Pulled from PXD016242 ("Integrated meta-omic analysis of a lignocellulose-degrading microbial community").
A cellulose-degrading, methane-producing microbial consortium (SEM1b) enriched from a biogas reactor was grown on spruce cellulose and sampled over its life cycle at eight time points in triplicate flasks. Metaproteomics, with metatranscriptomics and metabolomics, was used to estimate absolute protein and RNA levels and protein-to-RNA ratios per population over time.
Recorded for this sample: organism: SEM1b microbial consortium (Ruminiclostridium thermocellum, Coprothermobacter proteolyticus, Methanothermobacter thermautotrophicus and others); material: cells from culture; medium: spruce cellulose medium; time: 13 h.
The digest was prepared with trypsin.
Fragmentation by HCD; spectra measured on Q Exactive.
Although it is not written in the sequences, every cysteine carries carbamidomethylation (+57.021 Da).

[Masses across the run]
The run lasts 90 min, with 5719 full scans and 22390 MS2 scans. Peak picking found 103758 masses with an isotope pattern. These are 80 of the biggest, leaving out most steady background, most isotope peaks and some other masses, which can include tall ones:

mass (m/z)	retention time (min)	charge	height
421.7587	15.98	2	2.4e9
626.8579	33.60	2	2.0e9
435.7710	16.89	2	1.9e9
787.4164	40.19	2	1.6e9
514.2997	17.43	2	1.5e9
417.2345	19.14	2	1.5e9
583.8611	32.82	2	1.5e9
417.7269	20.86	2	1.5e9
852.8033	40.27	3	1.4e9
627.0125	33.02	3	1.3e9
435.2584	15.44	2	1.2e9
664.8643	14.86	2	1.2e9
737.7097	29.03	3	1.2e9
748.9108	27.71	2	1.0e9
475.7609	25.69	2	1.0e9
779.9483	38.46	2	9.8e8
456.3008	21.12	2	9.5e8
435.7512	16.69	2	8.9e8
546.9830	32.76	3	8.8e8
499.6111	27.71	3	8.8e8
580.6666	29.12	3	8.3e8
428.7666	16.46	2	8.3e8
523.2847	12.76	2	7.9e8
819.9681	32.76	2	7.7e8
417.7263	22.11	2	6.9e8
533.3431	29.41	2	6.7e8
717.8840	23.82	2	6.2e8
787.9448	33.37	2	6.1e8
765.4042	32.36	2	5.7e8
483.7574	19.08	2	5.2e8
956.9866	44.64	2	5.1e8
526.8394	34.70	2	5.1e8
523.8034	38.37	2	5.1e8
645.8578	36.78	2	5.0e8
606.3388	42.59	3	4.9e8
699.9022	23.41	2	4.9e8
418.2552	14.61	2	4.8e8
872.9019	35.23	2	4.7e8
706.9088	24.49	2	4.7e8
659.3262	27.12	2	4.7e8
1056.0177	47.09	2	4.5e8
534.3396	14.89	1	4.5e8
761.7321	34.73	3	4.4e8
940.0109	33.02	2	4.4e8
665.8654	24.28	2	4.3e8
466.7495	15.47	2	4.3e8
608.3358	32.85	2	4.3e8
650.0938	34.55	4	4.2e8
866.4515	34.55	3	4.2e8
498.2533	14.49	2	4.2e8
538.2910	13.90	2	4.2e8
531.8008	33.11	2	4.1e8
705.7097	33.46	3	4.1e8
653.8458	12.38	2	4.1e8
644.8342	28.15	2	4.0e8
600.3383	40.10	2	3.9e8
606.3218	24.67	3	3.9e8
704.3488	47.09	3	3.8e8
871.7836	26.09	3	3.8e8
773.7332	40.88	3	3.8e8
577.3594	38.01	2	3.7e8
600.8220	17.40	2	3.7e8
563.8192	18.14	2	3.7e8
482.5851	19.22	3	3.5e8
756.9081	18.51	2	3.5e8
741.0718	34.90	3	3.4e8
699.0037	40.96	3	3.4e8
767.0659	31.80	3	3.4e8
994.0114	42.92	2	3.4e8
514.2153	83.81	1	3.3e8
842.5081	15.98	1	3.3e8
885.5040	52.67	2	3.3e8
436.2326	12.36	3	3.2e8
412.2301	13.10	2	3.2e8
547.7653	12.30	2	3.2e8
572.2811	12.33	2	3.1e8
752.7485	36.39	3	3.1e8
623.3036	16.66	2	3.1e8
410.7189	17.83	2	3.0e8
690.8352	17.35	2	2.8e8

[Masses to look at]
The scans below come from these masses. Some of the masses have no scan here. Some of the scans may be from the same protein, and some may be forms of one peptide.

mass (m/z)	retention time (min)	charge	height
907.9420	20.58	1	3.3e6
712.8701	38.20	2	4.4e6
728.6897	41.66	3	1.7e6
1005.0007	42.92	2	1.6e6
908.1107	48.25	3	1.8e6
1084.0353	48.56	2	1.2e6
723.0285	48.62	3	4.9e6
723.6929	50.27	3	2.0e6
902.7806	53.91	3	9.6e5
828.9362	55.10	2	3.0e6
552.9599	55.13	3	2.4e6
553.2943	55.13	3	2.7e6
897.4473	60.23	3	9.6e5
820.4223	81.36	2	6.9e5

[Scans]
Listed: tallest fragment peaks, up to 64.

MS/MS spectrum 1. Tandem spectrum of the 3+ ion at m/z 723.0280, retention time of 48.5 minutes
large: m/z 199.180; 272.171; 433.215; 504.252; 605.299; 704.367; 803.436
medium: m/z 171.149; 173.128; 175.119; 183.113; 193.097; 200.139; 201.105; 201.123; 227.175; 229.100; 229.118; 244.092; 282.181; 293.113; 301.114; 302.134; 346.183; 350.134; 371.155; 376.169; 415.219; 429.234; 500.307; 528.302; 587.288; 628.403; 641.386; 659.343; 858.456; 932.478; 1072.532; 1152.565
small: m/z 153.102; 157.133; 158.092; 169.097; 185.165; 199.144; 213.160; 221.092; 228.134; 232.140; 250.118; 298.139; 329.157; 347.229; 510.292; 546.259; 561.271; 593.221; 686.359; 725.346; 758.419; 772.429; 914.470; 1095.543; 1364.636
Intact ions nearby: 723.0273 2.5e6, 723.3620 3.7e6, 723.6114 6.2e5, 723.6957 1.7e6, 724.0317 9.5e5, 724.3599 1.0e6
Peptide candidates:
- LISDVLMNEGYEVVTASNGR | very high
From: Stage 0 sporulation protein A homolog (Cthe_1805, A3DGE7, Acetivibrio thermocellus)
Fragment annotation: y1-NH3 158.092 | int VV-CO 171.149 | int IS-CO 173.128 | y1 175.119 | int IS-H2O 183.113 | int VL-CO 185.165 | int GY-CO 193.097 | int VV 199.144 | a2 199.180 | int IS 201.123 | int VL 213.160 | int GY 221.092 | b2 227.175 | int EV 229.118 | y2 232.140 | int NE 244.092 | int YE 293.113 | int NEG 301.114 | int SDV 302.134 | y3-NH3 329.157 | y3 346.183 | int EGY 350.134 | int ISDV 415.219 | b4 429.234 | y4 433.215 | a5 500.307 | y5 504.252 | b5-H2O 510.292 | b5 528.302 | y6-H2O 587.288 | y6 605.299 | b6 641.386 | y7-H2O 686.359 | y7 704.367 | b7 772.429 | y8 803.436 | y9-H2O 914.470 | y9 932.478 | b10 1072.532 | y10 1095.543 | y11 1152.565 | b12 1364.636

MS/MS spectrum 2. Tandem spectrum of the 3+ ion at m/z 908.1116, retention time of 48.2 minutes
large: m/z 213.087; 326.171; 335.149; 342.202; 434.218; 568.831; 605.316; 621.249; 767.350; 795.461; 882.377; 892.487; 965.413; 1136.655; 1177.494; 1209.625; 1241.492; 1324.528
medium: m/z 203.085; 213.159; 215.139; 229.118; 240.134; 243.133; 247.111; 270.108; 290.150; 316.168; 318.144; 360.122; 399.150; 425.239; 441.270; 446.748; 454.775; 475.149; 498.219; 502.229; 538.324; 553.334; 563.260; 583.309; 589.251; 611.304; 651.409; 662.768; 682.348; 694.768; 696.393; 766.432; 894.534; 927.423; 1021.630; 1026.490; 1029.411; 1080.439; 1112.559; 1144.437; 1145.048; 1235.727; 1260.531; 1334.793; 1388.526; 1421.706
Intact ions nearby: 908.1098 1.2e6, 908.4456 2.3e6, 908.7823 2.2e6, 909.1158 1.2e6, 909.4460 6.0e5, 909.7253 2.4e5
Peptide candidates:
- IEKPDLVLLDVVM[Oxidation]PDM[Oxidation]DGFEVCR | very high
From: Stage 0 sporulation protein A homolog (Cthe_1805, A3DGE7, Acetivibrio thermocellus)
Fragment annotation: int PD 213.087 | int LV 213.159 | a2 215.139 | int DL 229.118 | b2 243.133 | int VM[Oxidation] 247.111 | int PDL 326.171 | y2 335.149 | int LLD 342.202 | int M[Oxidation]PD 360.122 | int PDLV 425.239 | y3 434.218 | int DLVL 441.270 | b8²⁺ 454.775 | int PDM[Oxidation]D 475.149 | int PDLVL 538.324 | y4 563.260 | b10²⁺ 568.831 | b5 583.309 | y10-CH4SO²⁺ 589.251 | y10²⁺ 621.249 | int PDLVLL 651.409 | y11-CH4SO²⁺ 662.768 | y11²⁺ 694.768 | b6 696.393 | y6 767.350 | b7 795.461 | y7 882.377 | y8-CH4SO 965.413 | b9 1021.630 | y8 1029.411 | y9-CH4SO 1080.439 | b10 1136.655 | y9 1144.437 | b20²⁺ 1145.048 | y10-CH4SO 1177.494 | b11 1235.727 | y10 1241.492 | y11-CH4SO 1324.528 | b12 1334.793 | y11 1388.526

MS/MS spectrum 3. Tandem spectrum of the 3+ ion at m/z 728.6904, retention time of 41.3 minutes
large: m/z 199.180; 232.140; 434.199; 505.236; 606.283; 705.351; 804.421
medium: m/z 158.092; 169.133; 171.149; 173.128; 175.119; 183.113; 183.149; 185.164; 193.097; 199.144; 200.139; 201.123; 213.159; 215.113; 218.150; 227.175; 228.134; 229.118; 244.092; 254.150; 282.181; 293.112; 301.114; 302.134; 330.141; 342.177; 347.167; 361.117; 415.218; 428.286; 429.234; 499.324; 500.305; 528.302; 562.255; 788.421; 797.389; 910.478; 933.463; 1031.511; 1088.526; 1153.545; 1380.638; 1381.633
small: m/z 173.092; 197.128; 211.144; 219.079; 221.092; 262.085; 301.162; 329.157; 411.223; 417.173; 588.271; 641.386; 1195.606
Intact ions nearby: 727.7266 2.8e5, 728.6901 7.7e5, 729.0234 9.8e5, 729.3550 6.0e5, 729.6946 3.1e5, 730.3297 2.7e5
Relative to scan 1, the neutral mass is about 16.99 Da heavier. Recurring here: that scan's b2, b4, b5, b6, y1 and y2.
Peptide candidates:
- LISDVLM[Oxidation]NEGYEVVTASN[Deamidated]GR | very high
From: Stage 0 sporulation protein A homolog (Cthe_1805, A3DGE7, Acetivibrio thermocellus)
Fragment annotation: y1-NH3 158.092 | int VV-CO 171.149 | int TA 173.092 | int IS-CO 173.128 | y1 175.119 | int IS-H2O 183.113 | int VL-CO 185.164 | int GY-CO 193.097 | int VV 199.144 | a2 199.180 | int IS 201.123 | int VL 213.159 | y2-NH3 215.113 | int GY 221.092 | b2 227.175 | int EV 229.118 | y2 232.140 | int NE 244.092 | int M[Oxidation]N 262.085 | int YE 293.112 | int NEG 301.114 | int SDV 302.134 | y3-H2O 329.157 | y3-NH3 330.141 | y3 347.167 | b4-H2O 411.223 | int ISDV 415.218 | y4-NH3 417.173 | b4 429.234 | y4 434.199 | a5 500.305 | y5 505.236 | b5 528.302 | y6-H2O 588.271 | y6 606.283 | b6 641.386 | y7 705.351 | b7 788.421 | y8 804.421 | y9 933.463 | b9 1031.511 | b10 1088.526 | y11 1153.545 | b12 1380.638 | b12 iso1 1381.633

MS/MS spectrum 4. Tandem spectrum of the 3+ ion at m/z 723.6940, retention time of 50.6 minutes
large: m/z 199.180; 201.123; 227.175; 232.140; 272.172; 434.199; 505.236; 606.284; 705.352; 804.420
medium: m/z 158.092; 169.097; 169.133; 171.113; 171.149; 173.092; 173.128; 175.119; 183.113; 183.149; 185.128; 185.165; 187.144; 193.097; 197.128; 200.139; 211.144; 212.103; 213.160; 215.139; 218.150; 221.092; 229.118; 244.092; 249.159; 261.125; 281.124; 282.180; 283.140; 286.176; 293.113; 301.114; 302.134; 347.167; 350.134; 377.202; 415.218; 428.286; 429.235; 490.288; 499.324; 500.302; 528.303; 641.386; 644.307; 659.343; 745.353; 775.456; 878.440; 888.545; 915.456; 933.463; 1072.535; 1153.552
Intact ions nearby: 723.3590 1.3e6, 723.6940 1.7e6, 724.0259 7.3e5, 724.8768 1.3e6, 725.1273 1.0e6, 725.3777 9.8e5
Peptide candidates:
- LISDVLMNEGYEVVTASN[Deamidated]GR picked at isotope +1 | moderate
From: Stage 0 sporulation protein A homolog (Cthe_1805, A3DGE7, Acetivibrio thermocellus), if the peptide is right
Fragment annotation: y1-NH3 158.092 | int TA 173.092 | int IS-CO 173.128 | y1 175.119 | int IS-H2O 183.113 | int VL-CO 185.165 | int GY-CO 193.097 | a2 199.180 | int IS 201.123 | int VL 213.160 | int GY 221.092 | b2 227.175 | int EV 229.118 | y2 232.140 | int NE 244.092 | int YE 293.113 | int NEG 301.114 | int SDV 302.134 | y3 347.167 | int EGY 350.134 | int ISDV 415.218 | b4 429.235 | y4 434.199 | y5 505.236 | b5 528.303 | y6 606.284 | b6 641.386 | y7 705.352 | y8 804.420 | y9-H2O 915.456 | y9 933.463 | b10 1072.535 | y11 1153.552

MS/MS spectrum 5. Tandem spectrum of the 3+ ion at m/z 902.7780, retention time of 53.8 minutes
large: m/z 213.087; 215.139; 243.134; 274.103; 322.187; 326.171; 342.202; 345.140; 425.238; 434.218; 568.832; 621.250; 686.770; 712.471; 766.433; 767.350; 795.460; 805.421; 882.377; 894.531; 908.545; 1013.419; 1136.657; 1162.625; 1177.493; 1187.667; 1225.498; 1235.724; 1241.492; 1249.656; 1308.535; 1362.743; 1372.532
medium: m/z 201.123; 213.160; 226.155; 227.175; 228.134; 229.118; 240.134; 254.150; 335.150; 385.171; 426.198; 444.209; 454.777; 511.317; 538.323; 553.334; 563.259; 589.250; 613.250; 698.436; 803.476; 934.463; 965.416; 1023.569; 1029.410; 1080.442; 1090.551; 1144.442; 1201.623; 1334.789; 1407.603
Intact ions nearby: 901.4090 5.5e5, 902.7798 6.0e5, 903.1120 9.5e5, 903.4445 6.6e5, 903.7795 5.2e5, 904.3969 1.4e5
Compared with scan 2, this peptide measures about 16.00 Da lighter. Shared peaks include that scan's y3, y4, y6, y7, y8, y9, y10 and y10²⁺. Shifted by that mass, divided by the ion's charge: scan 2's y11 to 1372.532, y11²⁺ to 686.770.
Peptide candidates:
- IEKPDLVLLDVVMPDM[Oxidation]DGFEVCR | high
From: Stage 0 sporulation protein A homolog (Cthe_1805, A3DGE7, Acetivibrio thermocellus)
Fragment annotation: int DL-CO 201.123 | int PD 213.087 | int LV 213.160 | a2 215.139 | int KP 226.155 | int LL 227.175 | int DL 229.118 | b2 243.134 | int PDL 326.171 | y2 335.150 | int LLD 342.202 | int PDLV 425.238 | y3 434.218 | b8²⁺ 454.777 | b9²⁺ 511.317 | int PDLVL 538.323 | y4 563.259 | b10²⁺ 568.832 | y10-CH4SO²⁺ 589.250 | y10²⁺ 621.250 | y11²⁺ 686.770 | y6 767.350 | b7 795.460 | y7 882.377 | b8 908.545 | y8-CH4SO 965.416 | y8 1029.410 | y9-CH4SO 1080.442 | b10 1136.657 | y9 1144.442 | y10-CH4SO 1177.493 | b11 1235.724 | y10 1241.492 | y11-CH4SO 1308.535 | b12 1334.789 | y11 1372.532 | y12-CH4SO 1407.603

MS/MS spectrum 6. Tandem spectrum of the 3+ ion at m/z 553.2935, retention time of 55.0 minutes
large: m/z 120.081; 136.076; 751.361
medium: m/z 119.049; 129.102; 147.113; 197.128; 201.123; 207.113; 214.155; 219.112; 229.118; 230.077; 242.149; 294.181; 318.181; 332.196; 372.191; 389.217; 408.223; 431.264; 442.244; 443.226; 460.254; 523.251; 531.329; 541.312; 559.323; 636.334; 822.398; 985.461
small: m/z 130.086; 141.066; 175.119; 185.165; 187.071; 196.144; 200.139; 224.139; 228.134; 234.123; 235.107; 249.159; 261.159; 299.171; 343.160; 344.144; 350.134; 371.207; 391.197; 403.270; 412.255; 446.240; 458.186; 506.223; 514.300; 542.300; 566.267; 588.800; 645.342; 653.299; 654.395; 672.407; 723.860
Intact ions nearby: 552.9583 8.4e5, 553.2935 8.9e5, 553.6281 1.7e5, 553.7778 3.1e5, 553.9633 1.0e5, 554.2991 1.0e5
Peptide candidates:
- QLFAVIYADLDNFK picked at isotope +1 | very high
From: Stage 0 sporulation protein A homolog (Cthe_1805, A3DGE7, Acetivibrio thermocellus)
Fragment annotation: Imm-F 120.081 | y1-H2O 129.102 | y1-NH3 130.086 | Imm-Y 136.076 | y1 147.113 | int AD 187.071 | int DL-CO 201.123 | int YA-CO 207.113 | a2 214.155 | int FA 219.112 | b2-H2O 224.139 | int DL 229.118 | int DN 230.077 | int YA 235.107 | b2 242.149 | int LF 261.159 | y2 294.181 | int FAV 318.181 | int LFA 332.196 | int LDN 343.160 | int DLD 344.144 | int YAD 350.134 | b3-H2O 371.207 | b3-NH3 372.191 | b3 389.217 | y3-NH3 391.197 | y3 408.223 | int LFAV 431.264 | b4-H2O 442.244 | b4-NH3 443.226 | int DLDN 458.186 | b4 460.254 | y4-NH3 506.223 | y4 523.251 | a5 531.329 | b5-H2O 541.312 | b5-NH3 542.300 | b5 559.323 | y5 636.334 | b6-H2O 654.395 | b6 672.407 | y6 751.361 | y7 822.398 | y8 985.461

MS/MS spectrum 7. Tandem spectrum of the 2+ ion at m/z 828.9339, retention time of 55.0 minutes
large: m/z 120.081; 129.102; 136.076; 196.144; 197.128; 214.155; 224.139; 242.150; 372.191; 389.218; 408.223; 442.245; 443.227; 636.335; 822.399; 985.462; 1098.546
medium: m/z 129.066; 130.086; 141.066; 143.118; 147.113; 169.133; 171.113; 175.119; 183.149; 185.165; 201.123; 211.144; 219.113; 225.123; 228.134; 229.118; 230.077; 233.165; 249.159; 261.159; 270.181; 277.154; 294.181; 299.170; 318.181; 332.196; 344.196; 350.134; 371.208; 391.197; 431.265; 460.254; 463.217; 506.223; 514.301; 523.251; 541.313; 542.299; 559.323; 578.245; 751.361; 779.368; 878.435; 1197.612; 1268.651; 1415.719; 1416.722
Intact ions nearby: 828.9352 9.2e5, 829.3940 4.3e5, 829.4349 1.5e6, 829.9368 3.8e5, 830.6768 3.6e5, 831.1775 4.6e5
Peptide candidates:
- QLFAVIYADLDNFK | very high
From: Stage 0 sporulation protein A homolog (Cthe_1805, A3DGE7, Acetivibrio thermocellus)
Fragment annotation: Imm-F 120.081 | y1-H2O 129.102 | y1-NH3 130.086 | Imm-Y 136.076 | int AV-CO 143.118 | y1 147.113 | int AV 171.113 | int DL-CO 201.123 | a2 214.155 | int FA 219.113 | b2-H2O 224.139 | b2-NH3 225.123 | int DL 229.118 | int DN 230.077 | int LF-CO 233.165 | b2 242.150 | int LF 261.159 | y2-NH3 277.154 | y2 294.181 | int FAV 318.181 | int LFA 332.196 | int YAD 350.134 | b3-H2O 371.208 | b3-NH3 372.191 | b3 389.218 | y3-NH3 391.197 | y3 408.223 | int LFAV 431.265 | b4-H2O 442.245 | b4-NH3 443.227 | b4 460.254 | int IYAD 463.217 | y4-NH3 506.223 | y4 523.251 | b5-H2O 541.313 | b5-NH3 542.299 | b5 559.323 | y5 636.335 | y6 751.361 | y7 822.399 | y8 985.462 | y9 1098.546 | y10 1197.612 | y11 1268.651 | y12 1415.719 | y12 iso1 1416.722

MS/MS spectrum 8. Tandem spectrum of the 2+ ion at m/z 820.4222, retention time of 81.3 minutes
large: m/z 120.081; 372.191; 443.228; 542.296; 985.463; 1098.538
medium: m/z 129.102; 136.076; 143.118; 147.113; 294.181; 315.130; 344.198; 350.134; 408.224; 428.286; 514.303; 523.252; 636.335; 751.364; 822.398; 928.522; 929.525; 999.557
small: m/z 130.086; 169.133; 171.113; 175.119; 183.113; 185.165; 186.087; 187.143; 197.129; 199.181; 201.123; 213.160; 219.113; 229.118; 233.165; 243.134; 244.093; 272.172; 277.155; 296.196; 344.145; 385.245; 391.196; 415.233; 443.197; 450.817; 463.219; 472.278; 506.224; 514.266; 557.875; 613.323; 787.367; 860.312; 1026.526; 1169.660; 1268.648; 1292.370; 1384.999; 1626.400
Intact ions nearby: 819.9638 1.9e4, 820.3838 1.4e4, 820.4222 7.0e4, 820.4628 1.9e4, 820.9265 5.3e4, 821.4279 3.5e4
Against scan 7, the neutral mass is about 17.02 Da lighter. The peaks in common include scan 7's y3, y4, y5, y6, y7, y8, y9 and y11. Moved by the same mass: scan 7's b3 to 372.191, b4 to 443.228, b5 to 542.296.
Peptide candidates:
- [Gln->pyro-Glu]-QLFAVIYADLDNFK | very high
From: Stage 0 sporulation protein A homolog (Cthe_1805, A3DGE7, Acetivibrio thermocellus)
Fragment annotation: Imm-F 120.081 | y1-H2O 129.102 | y1-NH3 130.086 | Imm-Y 136.076 | int AV-CO 143.118 | y1 147.113 | int AV 171.113 | int VI-CO 185.165 | a2 197.129 | int DL-CO 201.123 | int VI 213.160 | int FA 219.113 | int DL 229.118 | y2-NH3 277.155 | y2 294.181 | int DLD 344.145 | a3 344.198 | int YAD 350.134 | b3 372.191 | y3-NH3 391.196 | y3 408.224 | a4 415.233 | b4 443.228 | int IYAD 463.219 | y4-NH3 506.224 | a5 514.303 | y4 523.252 | b5 542.296 | y5 636.335 | y6 751.364 | y7 822.398 | y8 985.463 | y9 1098.538 | y11 1268.648

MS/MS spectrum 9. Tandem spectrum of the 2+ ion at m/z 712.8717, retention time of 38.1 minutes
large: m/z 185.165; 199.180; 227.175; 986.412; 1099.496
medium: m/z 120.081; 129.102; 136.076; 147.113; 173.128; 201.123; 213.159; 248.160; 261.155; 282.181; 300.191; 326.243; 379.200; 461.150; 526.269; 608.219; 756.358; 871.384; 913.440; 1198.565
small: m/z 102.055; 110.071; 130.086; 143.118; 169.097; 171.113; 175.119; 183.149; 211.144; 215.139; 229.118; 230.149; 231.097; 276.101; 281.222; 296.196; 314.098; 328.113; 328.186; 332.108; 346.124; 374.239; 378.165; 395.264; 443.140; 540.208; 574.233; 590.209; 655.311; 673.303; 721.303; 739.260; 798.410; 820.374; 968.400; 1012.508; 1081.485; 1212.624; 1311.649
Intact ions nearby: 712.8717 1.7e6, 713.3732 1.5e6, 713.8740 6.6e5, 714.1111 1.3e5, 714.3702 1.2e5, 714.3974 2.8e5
Peptide candidates:
- ILVIDDTEFMTK | very high
From: Stage 0 sporulation protein A homolog (Cthe_1805, A3DGE7, Acetivibrio thermocellus)
Fragment annotation: Imm-E 102.055 | Imm-F 120.081 | y1-H2O 129.102 | y1-NH3 130.086 | y1 147.113 | int LV-CO 185.165 | a2 199.180 | int ID-CO 201.123 | int LV 213.159 | b2 227.175 | int ID 229.118 | y2-H2O 230.149 | int TE 231.097 | y2 248.160 | int DDT-H2O 314.098 | b3 326.243 | int DTE-H2O 328.113 | int VID 328.186 | int DDT 332.108 | int DTE 346.124 | int TEF 378.165 | y3 379.200 | int DDTE 461.150 | y4 526.269 | y5 655.311 | y6 756.358 | y7 871.384 | y8-H2O 968.400 | y8 986.412 | y9-H2O 1081.485 | y9 1099.496 | y10 1198.565 | y11 1311.649

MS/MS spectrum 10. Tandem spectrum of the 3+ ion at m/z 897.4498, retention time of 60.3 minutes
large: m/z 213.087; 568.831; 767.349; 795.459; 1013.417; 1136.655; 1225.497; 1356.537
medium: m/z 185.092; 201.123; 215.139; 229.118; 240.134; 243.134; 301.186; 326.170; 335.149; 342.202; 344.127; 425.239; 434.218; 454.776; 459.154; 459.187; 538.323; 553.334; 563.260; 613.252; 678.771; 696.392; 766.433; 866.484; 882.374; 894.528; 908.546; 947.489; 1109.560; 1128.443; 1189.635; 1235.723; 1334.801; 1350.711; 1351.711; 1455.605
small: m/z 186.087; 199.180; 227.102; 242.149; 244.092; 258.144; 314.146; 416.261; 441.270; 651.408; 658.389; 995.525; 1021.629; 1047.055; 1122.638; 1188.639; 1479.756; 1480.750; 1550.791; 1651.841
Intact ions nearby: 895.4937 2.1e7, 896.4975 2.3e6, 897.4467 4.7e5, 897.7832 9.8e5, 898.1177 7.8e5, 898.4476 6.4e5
Against scan 5, this peptide measures about 15.98 Da lighter. Shared peaks include that scan's b10²⁺, b11, b12, y2, y3, y4, y6 and y7. Moved by the same mass, divided by the ion's charge: scan 5's y8 to 1013.417, y9 to 1128.443, y10 to 1225.497, y10²⁺ to 613.252, y11 to 1356.537.
Peptide candidates:
- IEKPDLVLLDVVMPDMDGFEVCR | very high
From: Stage 0 sporulation protein A homolog (Cthe_1805, A3DGE7, Acetivibrio thermocellus)
Fragment annotation: int PD-CO 185.092 | int DL-CO 201.123 | int PD 213.087 | a2 215.139 | int DL 229.118 | int EK-H2O 240.134 | b2 243.134 | int EK 258.144 | int PDL 326.170 | y2 335.149 | int LLD 342.202 | int MPD 344.127 | int PDLV 425.239 | y3 434.218 | int DLVL 441.270 | b8²⁺ 454.776 | int PDMD 459.154 | int PDLVL 538.323 | y4 563.260 | b10²⁺ 568.831 | y10²⁺ 613.252 | int PDLVLL 651.408 | y11²⁺ 678.771 | b6 696.392 | y6 767.349 | b7 795.459 | y7 882.374 | b8 908.546 | y8 1013.417 | b9 1021.629 | y9 1128.443 | b10 1136.655 | y10 1225.497 | b11 1235.723 | b12 1334.801 | y11 1356.537 | y12 1455.605

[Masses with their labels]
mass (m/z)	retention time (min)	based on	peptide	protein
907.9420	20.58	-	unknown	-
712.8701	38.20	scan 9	ILVIDDTEFMTK	Stage 0 sporulation protein A homolog (A3DGE7)
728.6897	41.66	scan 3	LISDVLM[Oxidation]NEGYEVVTASN[Deamidated]GR	Stage 0 sporulation protein A homolog (A3DGE7)
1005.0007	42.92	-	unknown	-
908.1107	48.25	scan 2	IEKPDLVLLDVVM[Oxidation]PDM[Oxidation]DGFEVCR	Stage 0 sporulation protein A homolog (A3DGE7)
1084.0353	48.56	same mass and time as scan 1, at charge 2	LISDVLMNEGYEVVTASNGR	Stage 0 sporulation protein A homolog (A3DGE7)
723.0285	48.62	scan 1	LISDVLMNEGYEVVTASNGR	Stage 0 sporulation protein A homolog (A3DGE7)
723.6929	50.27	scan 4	LISDVLMNEGYEVVTASN[Deamidated]GR picked at isotope +1 (uncertain)	Stage 0 sporulation protein A homolog (A3DGE7), if the peptide is right
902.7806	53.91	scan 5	IEKPDLVLLDVVMPDM[Oxidation]DGFEVCR	Stage 0 sporulation protein A homolog (A3DGE7)
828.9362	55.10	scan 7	QLFAVIYADLDNFK	Stage 0 sporulation protein A homolog (A3DGE7)
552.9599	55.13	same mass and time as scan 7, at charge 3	QLFAVIYADLDNFK	Stage 0 sporulation protein A homolog (A3DGE7)
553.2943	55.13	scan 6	QLFAVIYADLDNFK picked at isotope +1	Stage 0 sporulation protein A homolog (A3DGE7)
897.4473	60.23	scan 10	IEKPDLVLLDVVMPDMDGFEVCR	Stage 0 sporulation protein A homolog (A3DGE7)
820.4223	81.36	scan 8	[Gln->pyro-Glu]-QLFAVIYADLDNFK	Stage 0 sporulation protein A homolog (A3DGE7)

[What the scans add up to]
- Scans 1, 2, 3, 5, 6, 7, 8, 9 and 10: 4 peptides of Stage 0 sporulation protein A homolog (Cthe_1805, A3DGE7, Acetivibrio thermocellus). These scans cover residues 6-37, 45-67 and 154-167 of its 310 residues. Scan 4 may belong here too.